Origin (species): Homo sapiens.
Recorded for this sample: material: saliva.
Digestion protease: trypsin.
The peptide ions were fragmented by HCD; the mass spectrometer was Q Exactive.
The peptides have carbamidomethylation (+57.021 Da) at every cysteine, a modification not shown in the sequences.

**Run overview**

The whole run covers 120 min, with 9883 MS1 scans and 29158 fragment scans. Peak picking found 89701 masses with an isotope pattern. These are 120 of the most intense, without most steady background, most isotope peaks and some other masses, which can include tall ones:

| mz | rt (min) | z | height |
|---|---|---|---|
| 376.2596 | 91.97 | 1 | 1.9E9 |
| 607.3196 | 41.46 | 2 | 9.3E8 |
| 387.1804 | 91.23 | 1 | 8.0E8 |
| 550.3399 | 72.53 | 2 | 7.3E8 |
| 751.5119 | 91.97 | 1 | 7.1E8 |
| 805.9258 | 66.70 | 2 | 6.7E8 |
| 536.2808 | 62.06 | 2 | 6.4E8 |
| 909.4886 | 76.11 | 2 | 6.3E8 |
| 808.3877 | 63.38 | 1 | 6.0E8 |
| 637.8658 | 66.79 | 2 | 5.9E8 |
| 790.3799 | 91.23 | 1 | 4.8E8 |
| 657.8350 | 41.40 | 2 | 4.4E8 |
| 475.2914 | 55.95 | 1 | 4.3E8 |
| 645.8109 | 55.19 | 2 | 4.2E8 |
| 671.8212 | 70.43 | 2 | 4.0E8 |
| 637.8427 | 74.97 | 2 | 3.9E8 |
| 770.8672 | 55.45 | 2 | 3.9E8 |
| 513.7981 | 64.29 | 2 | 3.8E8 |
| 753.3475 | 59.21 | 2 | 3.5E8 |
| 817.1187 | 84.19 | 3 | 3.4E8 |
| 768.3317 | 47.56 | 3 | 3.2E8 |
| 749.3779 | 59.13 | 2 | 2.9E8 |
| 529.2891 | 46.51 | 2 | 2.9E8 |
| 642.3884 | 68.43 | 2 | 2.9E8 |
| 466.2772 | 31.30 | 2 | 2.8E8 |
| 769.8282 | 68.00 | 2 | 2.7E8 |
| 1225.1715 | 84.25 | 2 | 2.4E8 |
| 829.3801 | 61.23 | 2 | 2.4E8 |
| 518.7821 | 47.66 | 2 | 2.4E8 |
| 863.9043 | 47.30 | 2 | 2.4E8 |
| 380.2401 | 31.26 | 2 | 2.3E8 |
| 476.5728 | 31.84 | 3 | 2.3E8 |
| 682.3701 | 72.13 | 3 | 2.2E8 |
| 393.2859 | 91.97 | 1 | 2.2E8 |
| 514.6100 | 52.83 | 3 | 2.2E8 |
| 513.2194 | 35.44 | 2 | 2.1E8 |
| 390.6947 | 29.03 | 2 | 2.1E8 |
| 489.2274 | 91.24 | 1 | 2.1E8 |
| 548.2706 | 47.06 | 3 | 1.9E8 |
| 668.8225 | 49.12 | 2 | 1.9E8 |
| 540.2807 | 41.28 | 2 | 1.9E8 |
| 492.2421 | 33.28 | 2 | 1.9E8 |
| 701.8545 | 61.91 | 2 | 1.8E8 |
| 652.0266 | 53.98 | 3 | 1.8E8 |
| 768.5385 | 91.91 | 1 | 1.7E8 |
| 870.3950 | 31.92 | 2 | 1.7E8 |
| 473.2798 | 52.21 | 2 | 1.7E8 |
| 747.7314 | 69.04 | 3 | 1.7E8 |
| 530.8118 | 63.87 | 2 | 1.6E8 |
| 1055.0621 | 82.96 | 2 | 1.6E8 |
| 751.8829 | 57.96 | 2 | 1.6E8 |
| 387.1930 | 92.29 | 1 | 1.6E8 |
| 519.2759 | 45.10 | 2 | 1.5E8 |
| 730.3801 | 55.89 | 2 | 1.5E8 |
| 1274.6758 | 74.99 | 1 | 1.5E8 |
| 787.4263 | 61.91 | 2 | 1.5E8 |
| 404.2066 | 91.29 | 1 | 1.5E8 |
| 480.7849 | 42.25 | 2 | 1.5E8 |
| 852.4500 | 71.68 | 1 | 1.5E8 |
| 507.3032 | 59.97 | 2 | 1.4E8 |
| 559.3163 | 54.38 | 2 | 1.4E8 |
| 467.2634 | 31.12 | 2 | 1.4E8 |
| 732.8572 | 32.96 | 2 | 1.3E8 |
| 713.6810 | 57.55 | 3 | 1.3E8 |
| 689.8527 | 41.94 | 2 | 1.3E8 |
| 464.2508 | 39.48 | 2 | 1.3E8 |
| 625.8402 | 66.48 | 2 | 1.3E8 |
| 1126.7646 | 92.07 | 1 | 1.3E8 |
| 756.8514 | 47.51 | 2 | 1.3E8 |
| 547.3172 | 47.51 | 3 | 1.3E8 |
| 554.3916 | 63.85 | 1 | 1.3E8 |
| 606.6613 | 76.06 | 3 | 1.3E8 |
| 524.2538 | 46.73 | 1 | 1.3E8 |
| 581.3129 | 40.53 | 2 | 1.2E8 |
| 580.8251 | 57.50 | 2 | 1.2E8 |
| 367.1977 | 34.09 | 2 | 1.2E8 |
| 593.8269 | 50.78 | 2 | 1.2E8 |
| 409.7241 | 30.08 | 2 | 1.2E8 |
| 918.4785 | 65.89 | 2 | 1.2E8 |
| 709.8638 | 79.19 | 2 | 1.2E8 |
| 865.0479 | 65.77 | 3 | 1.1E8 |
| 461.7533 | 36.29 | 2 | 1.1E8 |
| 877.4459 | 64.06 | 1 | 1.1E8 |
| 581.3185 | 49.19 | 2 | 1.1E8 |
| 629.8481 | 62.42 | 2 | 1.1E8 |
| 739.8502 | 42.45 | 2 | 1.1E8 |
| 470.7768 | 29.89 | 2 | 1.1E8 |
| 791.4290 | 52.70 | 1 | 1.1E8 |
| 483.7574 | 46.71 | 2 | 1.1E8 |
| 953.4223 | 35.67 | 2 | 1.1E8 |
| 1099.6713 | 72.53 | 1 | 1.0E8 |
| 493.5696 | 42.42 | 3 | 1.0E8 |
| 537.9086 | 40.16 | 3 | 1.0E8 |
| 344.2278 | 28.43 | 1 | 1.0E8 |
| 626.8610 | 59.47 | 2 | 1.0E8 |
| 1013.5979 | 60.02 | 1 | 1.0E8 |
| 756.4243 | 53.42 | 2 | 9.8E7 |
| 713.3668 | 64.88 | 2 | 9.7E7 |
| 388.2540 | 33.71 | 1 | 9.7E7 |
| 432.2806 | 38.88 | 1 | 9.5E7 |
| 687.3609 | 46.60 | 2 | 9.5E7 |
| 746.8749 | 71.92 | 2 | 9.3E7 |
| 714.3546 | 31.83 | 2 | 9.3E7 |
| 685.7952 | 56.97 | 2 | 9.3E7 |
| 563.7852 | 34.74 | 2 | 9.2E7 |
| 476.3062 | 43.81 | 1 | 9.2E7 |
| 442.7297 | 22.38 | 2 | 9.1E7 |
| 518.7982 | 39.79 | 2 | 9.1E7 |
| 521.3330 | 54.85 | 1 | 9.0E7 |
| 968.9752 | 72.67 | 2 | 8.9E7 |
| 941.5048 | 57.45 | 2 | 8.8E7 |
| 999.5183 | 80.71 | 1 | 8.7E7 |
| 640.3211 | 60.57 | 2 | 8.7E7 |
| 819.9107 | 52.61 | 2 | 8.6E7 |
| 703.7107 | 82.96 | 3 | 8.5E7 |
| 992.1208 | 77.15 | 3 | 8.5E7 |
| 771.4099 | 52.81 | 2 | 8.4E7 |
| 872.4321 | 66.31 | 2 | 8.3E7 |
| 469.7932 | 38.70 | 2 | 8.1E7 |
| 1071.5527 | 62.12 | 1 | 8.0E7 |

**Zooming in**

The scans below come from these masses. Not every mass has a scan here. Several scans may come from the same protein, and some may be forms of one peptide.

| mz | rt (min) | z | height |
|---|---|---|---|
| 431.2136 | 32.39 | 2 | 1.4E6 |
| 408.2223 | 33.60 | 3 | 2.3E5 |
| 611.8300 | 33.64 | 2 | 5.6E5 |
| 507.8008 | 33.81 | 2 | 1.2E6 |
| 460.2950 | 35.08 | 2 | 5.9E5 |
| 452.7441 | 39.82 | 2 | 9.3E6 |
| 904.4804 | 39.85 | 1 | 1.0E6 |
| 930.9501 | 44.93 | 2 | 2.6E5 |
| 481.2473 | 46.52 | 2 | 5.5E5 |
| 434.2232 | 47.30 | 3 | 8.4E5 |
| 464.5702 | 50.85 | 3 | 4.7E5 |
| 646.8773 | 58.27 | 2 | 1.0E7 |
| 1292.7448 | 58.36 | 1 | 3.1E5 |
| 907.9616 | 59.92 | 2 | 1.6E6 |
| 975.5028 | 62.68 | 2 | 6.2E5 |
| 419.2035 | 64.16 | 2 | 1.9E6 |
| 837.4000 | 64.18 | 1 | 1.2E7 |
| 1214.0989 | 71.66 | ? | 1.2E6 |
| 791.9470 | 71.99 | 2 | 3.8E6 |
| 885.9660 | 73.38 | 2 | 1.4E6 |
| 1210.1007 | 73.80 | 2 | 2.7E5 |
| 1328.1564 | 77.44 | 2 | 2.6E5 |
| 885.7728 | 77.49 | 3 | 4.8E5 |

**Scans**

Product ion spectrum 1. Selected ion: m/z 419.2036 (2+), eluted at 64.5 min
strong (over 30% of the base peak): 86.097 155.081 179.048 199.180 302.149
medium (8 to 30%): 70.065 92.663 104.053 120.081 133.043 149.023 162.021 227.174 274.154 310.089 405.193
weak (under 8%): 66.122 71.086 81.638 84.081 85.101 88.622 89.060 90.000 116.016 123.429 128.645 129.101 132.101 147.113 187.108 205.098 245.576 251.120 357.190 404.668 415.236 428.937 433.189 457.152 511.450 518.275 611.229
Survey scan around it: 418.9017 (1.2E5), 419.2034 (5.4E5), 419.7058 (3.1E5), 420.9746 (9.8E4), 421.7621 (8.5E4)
Interpretation: IIPGFMC
Match confidence: 0.90
Not ruled out: -
From: Peptidyl-prolyl cis-trans isomerase A (PPIA, P62937) (or a close relative)
Peak labels:
179.05 y1 +C
310.09 y2 +M
457.15 y3 +F
611.23 y5 +PG
227.17 b2 +II
199.18 a2
155.08 int. PG
205.10 int. GF
302.15 int. PGF
433.19 int. PGFM
70.07 imm. P
86.10 imm. L/I
104.05 imm. M
120.08 imm. F
133.04 imm. C(cam)

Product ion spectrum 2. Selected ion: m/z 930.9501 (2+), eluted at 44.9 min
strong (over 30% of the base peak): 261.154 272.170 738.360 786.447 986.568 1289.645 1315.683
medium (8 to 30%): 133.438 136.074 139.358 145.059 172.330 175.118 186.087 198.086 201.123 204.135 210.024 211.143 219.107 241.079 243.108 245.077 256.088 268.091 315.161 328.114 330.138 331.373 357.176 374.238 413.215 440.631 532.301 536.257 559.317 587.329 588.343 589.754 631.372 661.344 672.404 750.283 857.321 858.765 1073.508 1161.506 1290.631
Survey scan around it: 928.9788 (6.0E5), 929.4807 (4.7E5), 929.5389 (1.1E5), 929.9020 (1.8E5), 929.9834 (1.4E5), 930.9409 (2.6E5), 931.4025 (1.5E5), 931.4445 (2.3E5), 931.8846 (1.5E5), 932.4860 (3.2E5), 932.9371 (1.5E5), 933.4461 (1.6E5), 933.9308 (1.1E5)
Interpretation: SGGQSEEEASINLNAINK
Match confidence: 0.99
Not ruled out: -
From: Fructose-bisphosphate aldolase A (ALDOA, P04075)
Peak labels:
261.15 y2 +NK
374.24 y3 +I
559.32 y5 +NA
672.40 y6 +L
786.45 y7 +N
986.57 y9 +SI
1315.68 y12 +EEA
145.06 b2 +SG
330.14 b4 +GQ
857.32 b9-18
243.11 int. GGQ
413.22 int. NLNA

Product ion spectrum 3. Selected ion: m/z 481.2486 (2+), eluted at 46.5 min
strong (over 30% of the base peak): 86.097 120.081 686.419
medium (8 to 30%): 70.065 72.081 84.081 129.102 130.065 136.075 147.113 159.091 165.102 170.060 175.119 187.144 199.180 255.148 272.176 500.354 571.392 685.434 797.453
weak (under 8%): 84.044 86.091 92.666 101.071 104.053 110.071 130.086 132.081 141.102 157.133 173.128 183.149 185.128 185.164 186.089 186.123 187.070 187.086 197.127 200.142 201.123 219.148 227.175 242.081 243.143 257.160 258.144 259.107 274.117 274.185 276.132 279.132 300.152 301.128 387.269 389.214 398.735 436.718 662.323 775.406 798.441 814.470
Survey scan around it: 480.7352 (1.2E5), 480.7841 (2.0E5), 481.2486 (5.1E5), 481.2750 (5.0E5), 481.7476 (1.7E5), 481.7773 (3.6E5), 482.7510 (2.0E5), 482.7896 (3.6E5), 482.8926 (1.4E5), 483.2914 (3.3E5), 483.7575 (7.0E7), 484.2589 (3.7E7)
Interpretation: WLSWNQK
Match confidence: 0.75
Not ruled out: -
From: Perilipin-3 (PLIN3, O60664), if the peptide is right
Peak labels:
147.11 y1 +K
389.21 y3 +NQ
662.32 y5 +SW
775.41 y6 +L
129.10 y1-18
130.09 y1-17
257.16 y2-18
258.14 y2-17
272.18 a2
84.04 imm. Q-17
84.08 imm. K-17
86.10 imm. L/I
101.07 imm. Q
159.09 imm. W

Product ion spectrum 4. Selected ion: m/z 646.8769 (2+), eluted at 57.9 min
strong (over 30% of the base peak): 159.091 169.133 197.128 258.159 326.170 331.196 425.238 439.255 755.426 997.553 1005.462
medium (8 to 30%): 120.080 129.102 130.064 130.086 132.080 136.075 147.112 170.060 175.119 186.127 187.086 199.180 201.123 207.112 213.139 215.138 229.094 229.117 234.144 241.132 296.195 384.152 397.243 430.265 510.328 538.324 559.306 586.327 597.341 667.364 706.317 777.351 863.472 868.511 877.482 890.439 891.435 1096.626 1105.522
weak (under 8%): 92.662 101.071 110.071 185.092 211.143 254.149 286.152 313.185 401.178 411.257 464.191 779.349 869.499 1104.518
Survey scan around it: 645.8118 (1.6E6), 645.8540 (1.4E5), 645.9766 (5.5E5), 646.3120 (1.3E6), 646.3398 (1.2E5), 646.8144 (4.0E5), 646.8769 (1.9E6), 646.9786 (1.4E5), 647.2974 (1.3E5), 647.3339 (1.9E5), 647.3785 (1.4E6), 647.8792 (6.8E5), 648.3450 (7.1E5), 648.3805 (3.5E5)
Interpretation: VPVELPVEVPSK
Match confidence: 0.99
Not ruled out: -
From: Involucrin (IVL, P07476)
Peak labels:
147.11 y1 +K
234.14 y2 +S
331.20 y3 +P
430.27 y4 +V
559.31 y5 +E
755.43 y7 +PV
868.51 y8 +L
997.55 y9 +E
1096.63 y10 +V
597.34 y11^2 +P
197.13 b2 +VP
296.20 b3 +V
425.24 b4 +E
538.32 b5 +L
129.10 y1-18
130.09 y1-17
313.19 y3-18
169.13 a2
397.24 a4
510.33 a5
185.09 int. PS
201.12 int. VE-28
211.14 int. LP
229.12 int. VE
326.17 int. PVE
439.26 int. PVEL
Probable co-eluting peptide: WVDIALECER, charge 2, m/z 645.81; its peaks: y1 175.12, b2 286.15, b3 401.18, y3 464.19, y5 706.32, y6 777.35, y7 890.44, y8 1005.46

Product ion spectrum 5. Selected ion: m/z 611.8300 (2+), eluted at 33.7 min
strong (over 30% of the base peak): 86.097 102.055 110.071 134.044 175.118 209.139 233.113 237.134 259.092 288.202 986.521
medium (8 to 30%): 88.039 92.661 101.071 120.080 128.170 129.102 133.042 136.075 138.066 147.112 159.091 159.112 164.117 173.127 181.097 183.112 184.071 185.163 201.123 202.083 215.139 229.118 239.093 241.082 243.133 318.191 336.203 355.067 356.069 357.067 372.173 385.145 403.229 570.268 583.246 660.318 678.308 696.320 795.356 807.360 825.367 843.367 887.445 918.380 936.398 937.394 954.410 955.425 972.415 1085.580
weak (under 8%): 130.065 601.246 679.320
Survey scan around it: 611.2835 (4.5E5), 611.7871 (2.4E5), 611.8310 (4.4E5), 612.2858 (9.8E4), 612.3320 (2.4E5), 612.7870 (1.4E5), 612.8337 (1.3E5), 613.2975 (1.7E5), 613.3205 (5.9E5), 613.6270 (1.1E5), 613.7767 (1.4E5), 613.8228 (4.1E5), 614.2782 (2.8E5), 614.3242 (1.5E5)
Interpretation: HVVNIGAEDLR
Match confidence: 0.99
Not ruled out: -
From: Plastin-3 (PLS3, P13797)
Peak labels:
175.12 y1 +R
288.20 y2 +L
403.23 y3 +D
660.32 y6 +GAE
887.45 y8 +NI
986.52 y9 +V
1085.58 y10 +V
237.13 b2 +HV
336.20 b3 +V
318.19 b3-18
209.14 a2
201.12 int. DL-28
229.12 int. DL
86.10 imm. L/I
88.04 imm. D
102.06 imm. E
110.07 imm. H

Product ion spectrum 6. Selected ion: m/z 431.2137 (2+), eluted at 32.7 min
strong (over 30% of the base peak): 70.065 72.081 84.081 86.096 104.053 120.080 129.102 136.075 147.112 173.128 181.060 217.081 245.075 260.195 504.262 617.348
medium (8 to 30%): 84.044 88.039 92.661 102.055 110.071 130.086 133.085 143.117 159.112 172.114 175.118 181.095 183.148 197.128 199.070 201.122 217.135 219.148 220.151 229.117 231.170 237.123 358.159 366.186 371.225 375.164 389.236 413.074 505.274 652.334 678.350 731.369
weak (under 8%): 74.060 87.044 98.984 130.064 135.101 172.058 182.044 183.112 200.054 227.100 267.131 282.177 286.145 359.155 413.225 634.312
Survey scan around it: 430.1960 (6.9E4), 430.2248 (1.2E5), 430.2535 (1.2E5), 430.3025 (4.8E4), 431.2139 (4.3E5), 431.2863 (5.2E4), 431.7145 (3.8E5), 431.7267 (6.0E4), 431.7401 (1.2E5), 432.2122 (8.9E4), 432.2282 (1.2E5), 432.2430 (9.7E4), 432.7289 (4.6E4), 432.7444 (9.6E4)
Interpretation: DELDELK
Match confidence: 0.99
Not ruled out: -
From: Plastin-3 (PLS3, P13797)
Peak labels:
147.11 y1 +K
260.20 y2 +L
389.24 y3 +E
504.26 y4 +D
617.35 y5 +L
245.08 b2 +DE
358.16 b3 +L
129.10 y1-18
130.09 y1-17
371.23 y3-18
88.04 a1
217.08 a2
84.04 imm. E-18
84.08 imm. K-17
86.10 imm. L/I
102.06 imm. E

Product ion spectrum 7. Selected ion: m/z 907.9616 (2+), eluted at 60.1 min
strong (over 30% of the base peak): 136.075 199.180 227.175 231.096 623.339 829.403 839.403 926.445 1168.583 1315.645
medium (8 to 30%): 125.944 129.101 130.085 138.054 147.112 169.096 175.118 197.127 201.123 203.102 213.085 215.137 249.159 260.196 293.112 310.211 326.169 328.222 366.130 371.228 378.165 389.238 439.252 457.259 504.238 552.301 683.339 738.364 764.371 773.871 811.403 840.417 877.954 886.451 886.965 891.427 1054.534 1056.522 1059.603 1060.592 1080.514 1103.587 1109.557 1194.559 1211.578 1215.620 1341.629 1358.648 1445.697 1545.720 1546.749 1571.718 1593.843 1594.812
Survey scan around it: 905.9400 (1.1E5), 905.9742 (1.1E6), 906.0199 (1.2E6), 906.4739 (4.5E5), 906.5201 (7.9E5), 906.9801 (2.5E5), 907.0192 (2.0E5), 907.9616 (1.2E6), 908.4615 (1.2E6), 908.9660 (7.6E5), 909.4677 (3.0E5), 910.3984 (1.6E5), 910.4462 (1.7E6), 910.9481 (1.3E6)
Interpretation: LLTEFNK[Carbamyl]STDAYELK
Match confidence: 0.90
Not ruled out: -
From: Serpin B3 (SERPINB3, P29508) (or a close relative)
Peak labels:
147.11 y1 +K
260.20 y2 +L
389.24 y3 +E
552.30 y4 +Y
623.34 y5 +A
738.36 y6 +D
839.40 y7 +T
926.45 y8 +S
1211.58 y10 +NK[Carbamyl]
1358.65 y11 +F
227.18 b2 +LL
328.22 b3 +T
457.26 b4 +E
129.10 y1-18
130.09 y1-17
371.23 y3-18
1080.51 y9-17
1194.56 y10-17
1341.63 y11-17
1571.72 y13-17
310.21 b3-18
439.25 b4-18
199.18 a2
197.13 int. LT-18
203.10 int. TE-28
213.09 int. TE-18
215.14 int. LT
231.10 int. TE
293.11 int. YE
378.17 int. TEF
136.08 imm. Y

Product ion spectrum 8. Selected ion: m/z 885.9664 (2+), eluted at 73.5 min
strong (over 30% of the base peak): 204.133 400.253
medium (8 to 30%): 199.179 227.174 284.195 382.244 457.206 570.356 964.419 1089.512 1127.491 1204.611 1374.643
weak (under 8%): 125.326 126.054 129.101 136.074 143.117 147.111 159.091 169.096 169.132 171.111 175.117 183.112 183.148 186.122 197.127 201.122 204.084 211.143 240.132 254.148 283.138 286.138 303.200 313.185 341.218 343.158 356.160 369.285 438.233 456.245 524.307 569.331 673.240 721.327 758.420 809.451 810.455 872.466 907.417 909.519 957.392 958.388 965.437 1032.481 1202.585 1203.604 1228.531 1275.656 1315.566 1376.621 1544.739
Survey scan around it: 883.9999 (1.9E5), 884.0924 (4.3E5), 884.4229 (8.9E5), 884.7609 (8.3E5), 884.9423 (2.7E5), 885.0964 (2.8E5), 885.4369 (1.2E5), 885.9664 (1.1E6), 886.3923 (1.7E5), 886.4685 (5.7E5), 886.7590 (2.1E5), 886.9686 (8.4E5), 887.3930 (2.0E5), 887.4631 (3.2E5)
Interpretation: ILGLGDLGCNGMGIPVGK
Match confidence: 0.99
Not ruled out: -
From: NADP-dependent malic enzyme (ME1, P48163)
Peak labels:
147.11 y1 +K
204.13 y2 +G
303.20 y3 +V
400.25 y4 +P
570.36 y6 +GI
758.42 y8 +GM
872.47 y9 +N
1032.48 y10 +C
1089.51 y11 +G
1202.59 y12 +L
1374.64 y14 +GD
1544.74 y16 +GL
227.17 b2 +IL
284.20 b3 +G
569.33 b6 +LGD
129.10 y1-18
186.12 y2-18
382.24 y4-18
199.18 a2
143.12 int. LG-28
169.13 int. PV-28
171.11 int. LG
183.15 int. IP-28
197.13 int. PV
211.14 int. IP
254.15 int. PVG
286.14 int. LGD
341.22 int. LGLG
343.16 int. GLGD

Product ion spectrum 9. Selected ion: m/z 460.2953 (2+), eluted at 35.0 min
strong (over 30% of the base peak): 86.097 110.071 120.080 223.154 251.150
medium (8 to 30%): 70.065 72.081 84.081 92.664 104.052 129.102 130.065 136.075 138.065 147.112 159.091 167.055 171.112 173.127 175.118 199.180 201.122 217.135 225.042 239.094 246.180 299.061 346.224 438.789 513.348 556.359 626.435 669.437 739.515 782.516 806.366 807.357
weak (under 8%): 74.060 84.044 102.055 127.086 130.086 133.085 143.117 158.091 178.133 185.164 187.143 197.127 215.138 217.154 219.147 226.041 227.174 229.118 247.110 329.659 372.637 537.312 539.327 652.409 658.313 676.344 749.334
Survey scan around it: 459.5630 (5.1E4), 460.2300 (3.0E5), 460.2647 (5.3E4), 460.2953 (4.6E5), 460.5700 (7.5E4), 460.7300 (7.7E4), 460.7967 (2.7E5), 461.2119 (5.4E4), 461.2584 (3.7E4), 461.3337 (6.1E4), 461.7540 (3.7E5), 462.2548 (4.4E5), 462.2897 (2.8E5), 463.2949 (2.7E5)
Interpretation: HLIPKGVR
Match confidence: 0.99
Not ruled out: -
From: PR domain zinc finger protein 2 (PRDM2, Q13029)
Peak labels:
175.12 y1 +R
556.36 y5
669.44 y6 +I
782.52 y7 +L
251.15 b2 +HL
158.09 y1-17
539.33 y5-17
652.41 y6-17
346.22 b3-18
223.15 a2
199.18 int. LI-28
227.17 int. LI
70.07 imm. P
72.08 imm. V
84.08 imm. K-17
86.10 imm. L/I
110.07 imm. H

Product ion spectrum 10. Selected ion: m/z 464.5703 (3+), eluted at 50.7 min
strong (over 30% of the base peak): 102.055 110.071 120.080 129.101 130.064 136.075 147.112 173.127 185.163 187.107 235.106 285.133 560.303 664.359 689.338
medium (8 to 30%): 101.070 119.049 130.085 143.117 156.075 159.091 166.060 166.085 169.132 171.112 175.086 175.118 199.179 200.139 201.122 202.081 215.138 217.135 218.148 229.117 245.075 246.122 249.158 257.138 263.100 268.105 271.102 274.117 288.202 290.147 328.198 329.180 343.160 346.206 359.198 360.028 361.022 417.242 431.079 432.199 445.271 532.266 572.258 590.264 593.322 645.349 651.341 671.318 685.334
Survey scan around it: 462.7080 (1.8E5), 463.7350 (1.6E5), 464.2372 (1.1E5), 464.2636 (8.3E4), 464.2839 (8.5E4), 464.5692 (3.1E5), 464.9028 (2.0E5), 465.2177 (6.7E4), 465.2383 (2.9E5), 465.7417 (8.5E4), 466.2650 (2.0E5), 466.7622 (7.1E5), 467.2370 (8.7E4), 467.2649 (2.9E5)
Interpretation: FHFASLEDVQAK
Match confidence: 0.99
Not ruled out: -
From: Serpin B3 (SERPINB3, P29508)
Peak labels:
147.11 y1 +K
218.15 y2 +A
346.21 y3 +Q
445.27 y4 +V
560.30 y5 +D
689.34 y6 +E
285.13 b2 +FH
432.20 b3 +F
590.26 b5 +AS
129.10 y1-18
130.09 y1-17
200.14 y2-18
201.12 y2-17
328.20 y3-18
329.18 y3-17
671.32 y6-18
572.26 b5-18
685.33 b6-18
257.14 a2
343.16 int. DVQ
101.07 imm. Q
102.06 imm. E
110.07 imm. H
120.08 imm. F

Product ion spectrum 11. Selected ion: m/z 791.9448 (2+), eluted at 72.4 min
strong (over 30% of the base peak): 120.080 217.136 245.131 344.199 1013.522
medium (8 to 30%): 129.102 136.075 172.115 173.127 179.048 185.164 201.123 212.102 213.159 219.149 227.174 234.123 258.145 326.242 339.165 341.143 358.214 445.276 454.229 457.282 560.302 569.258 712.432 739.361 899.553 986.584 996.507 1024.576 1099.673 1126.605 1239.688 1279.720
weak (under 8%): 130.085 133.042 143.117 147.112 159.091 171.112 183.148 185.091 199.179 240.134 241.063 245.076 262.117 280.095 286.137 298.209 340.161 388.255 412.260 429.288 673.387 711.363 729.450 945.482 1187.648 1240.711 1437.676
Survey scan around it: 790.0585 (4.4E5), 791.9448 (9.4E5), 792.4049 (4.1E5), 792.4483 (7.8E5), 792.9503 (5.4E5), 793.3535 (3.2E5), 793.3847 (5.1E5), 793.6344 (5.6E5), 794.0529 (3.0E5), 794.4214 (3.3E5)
Interpretation: MIVLLPNEIDGLQK
Match confidence: 0.99
Not ruled out: -
From: Serpin B3 (SERPINB3, P29508) (or a close relative)
Peak labels:
147.11 y1 +K
388.26 y3 +LQ
445.28 y4 +G
560.30 y5 +D
673.39 y6 +I
1013.52 y9 +PNE
1126.61 y10 +L
1239.69 y11 +L
245.13 b2 +MI
344.20 b3 +V
457.28 b4 +L
129.10 y1-18
130.09 y1-17
258.15 y2-17
217.14 a2
429.29 a4
143.12 int. GL-28
171.11 int. GL
185.16 int. IV-28
199.18 int. LL-28
212.10 int. PN
213.16 int. IV
227.17 int. LL
286.14 int. IDG
326.24 int. IVL
341.14 int. PNE
454.23 int. LPNE
569.26 int. PNEID

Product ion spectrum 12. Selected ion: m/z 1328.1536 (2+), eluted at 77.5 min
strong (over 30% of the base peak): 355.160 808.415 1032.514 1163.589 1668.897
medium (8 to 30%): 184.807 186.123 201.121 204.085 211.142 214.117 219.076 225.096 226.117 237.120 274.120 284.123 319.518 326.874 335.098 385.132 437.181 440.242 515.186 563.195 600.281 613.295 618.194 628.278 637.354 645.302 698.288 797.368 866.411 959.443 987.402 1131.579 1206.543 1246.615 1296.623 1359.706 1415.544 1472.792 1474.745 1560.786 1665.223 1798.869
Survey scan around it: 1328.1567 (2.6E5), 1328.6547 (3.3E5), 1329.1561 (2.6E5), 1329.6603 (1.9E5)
Interpretation: GGMNPQECLPVILDVGTENEELLK
Match confidence: 0.90
Not ruled out: -
From: NADP-dependent malic enzyme (ME1, P48163)
Peak labels:
1032.51 y9
1131.58 y10 +V
1246.62 y11 +D
1359.71 y12 +L
1472.79 y13 +I
1668.90 y15 +PV
987.40 b9
1296.62 b12 +PVI
355.16 int. PQE
628.28 int. PQECL

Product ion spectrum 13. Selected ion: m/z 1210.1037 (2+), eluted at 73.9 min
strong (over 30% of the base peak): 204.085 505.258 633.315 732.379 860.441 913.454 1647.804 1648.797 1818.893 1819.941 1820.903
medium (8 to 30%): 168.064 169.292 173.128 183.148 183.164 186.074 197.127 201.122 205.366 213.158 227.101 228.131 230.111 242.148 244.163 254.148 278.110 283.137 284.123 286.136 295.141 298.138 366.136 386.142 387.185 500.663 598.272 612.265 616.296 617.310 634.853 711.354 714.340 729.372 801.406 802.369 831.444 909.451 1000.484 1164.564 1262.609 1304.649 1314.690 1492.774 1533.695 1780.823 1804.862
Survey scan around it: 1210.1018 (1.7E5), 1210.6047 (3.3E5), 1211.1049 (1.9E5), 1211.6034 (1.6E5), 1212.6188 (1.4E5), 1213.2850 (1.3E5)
Interpretation: DTVATQLSEAVDATRGAVQSGVDK at M+1
Match confidence: 0.90
Not ruled out: -
From: Perilipin-3 (PLIN3, O60664)
Peak labels:
505.26 y5
633.32 y6 +Q
732.38 y7 +V
860.44 y9 +GA
387.19 b4
729.37 b7 +TQL
298.14 b3-18
228.13 int. GAV
286.14 int. AVD

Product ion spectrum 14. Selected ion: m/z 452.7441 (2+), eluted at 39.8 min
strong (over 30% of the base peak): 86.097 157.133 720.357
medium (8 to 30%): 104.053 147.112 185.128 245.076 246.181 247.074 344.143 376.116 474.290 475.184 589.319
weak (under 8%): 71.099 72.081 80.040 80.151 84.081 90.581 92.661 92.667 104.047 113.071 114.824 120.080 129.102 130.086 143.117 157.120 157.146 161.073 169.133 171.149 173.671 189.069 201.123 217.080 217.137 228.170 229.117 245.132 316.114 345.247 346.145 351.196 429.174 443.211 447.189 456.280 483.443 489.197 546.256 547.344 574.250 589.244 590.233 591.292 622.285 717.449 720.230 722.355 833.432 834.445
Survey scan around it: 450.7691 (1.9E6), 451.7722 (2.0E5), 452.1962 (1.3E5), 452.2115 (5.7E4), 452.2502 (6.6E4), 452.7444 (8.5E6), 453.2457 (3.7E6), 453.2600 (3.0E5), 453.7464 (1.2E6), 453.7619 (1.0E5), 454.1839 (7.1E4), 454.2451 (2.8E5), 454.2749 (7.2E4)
Interpretation: ALMDEVVK
Match confidence: 0.99
Not ruled out: -
From: Phosphoglycerate kinase 1 (PGK1, P00558)
Peak labels:
147.11 y1 +K
246.18 y2 +V
345.25 y3 +V
474.29 y4 +E
589.32 y5 +D
720.36 y6 +M
185.13 b2 +AL
129.10 y1-18
130.09 y1-17
228.17 y2-18
456.28 y4-18
157.13 a2
201.12 int. EV-28
217.08 int. DE-28
217.14 int. LM-28
229.12 int. EV
245.08 int. DE
245.13 int. LM
247.07 int. MD
344.14 int. DEV
376.12 int. MDE
443.21 int. DEVV
475.18 int. MDEV
489.20 int. LMDE
72.08 imm. V
84.08 imm. K-17
86.10 imm. L/I
104.05 imm. M

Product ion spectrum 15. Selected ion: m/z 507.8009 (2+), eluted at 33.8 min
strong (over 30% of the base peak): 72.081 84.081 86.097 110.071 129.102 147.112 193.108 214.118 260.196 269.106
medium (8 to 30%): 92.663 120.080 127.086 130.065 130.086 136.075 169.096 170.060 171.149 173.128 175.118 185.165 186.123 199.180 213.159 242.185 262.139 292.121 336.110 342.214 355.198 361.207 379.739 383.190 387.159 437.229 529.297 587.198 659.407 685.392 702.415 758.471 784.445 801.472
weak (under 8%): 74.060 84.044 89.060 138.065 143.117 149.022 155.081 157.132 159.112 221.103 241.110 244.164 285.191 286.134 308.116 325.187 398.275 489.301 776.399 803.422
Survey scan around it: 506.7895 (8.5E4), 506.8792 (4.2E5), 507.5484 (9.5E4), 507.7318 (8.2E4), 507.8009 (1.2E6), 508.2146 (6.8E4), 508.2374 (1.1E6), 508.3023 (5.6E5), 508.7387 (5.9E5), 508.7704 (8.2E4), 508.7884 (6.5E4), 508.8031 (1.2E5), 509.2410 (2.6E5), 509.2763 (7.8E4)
Interpretation: GGVVGIK[Carbamyl]VDK
Match confidence: 0.75
Not ruled out: -
From: Fructose-bisphosphate aldolase A (ALDOA, P04075), if the peptide is right
Peak labels:
147.11 y1 +K
262.14 y2 +D
361.21 y3 +V
702.42 y6 +GIK[Carbamyl]
801.47 y7 +V
214.12 b3 +GGV
129.10 y1-18
130.09 y1-17
685.39 y6-17
784.45 y7-17
186.12 a3
342.21 int. GIK[Carbamyl]
72.08 imm. V
84.08 imm. K-17
86.10 imm. L/I

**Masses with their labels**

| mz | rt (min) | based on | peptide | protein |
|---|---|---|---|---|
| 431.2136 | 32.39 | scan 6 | DELDELK | PLS3 |
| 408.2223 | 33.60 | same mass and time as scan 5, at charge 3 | HVVNIGAEDLR | PLS3 |
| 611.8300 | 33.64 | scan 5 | HVVNIGAEDLR | PLS3 |
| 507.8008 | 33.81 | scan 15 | GGVVGIK[Carbamyl]VDK (uncertain) | ALDOA, if the peptide is right |
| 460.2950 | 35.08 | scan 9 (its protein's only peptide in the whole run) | HLIPKGVR | PRDM2 (rests on one peptide) |
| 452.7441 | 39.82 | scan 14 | ALMDEVVK | PGK1 |
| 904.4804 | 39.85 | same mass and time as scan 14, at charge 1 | ALMDEVVK | PGK1 |
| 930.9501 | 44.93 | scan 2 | SGGQSEEEASINLNAINK | ALDOA |
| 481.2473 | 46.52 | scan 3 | WLSWNQK (uncertain) | PLIN3, if the peptide is right |
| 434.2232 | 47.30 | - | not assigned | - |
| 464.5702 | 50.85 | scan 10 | FHFASLEDVQAK | SERPINB3 |
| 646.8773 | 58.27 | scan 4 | VPVELPVEVPSK | IVL |
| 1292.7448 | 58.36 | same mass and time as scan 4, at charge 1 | VPVELPVEVPSK | IVL |
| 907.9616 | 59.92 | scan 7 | LLTEFNK[Carbamyl]STDAYELK | SERPINB3 (or a close relative) |
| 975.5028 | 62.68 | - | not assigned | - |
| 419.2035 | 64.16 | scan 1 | IIPGFMC | PPIA (or a close relative) |
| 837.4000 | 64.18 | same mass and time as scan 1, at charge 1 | IIPGFMC | PPIA (or a close relative) |
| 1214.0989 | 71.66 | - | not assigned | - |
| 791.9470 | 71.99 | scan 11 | MIVLLPNEIDGLQK | SERPINB3 (or a close relative) |
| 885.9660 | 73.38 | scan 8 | ILGLGDLGCNGMGIPVGK | ME1 |
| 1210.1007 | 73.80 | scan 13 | DTVATQLSEAVDATRGAVQSGVDK at M+1 | PLIN3 |
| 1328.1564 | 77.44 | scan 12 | GGMNPQECLPVILDVGTENEELLK | ME1 |
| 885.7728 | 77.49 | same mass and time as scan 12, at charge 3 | GGMNPQECLPVILDVGTENEELLK | ME1 |

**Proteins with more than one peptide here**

- Scans 5 and 6: 2 peptides of Plastin-3 (PLS3, P13797). These scans cover residues 12-18 and 210-220 of its 630 residues.
- Scans 7, 10 and 11: 3 peptides of Serpin B3 (SERPINB3, P29508). These scans cover residues 88-102, 219-230 and 243-256 of its 390 residues. 2 of the peptides could also come from a close relative.
- Scans 8 and 12: 2 peptides of NADP-dependent malic enzyme (ME1, P48163). These scans cover residues 156-173 and 181-204 of its 572 residues.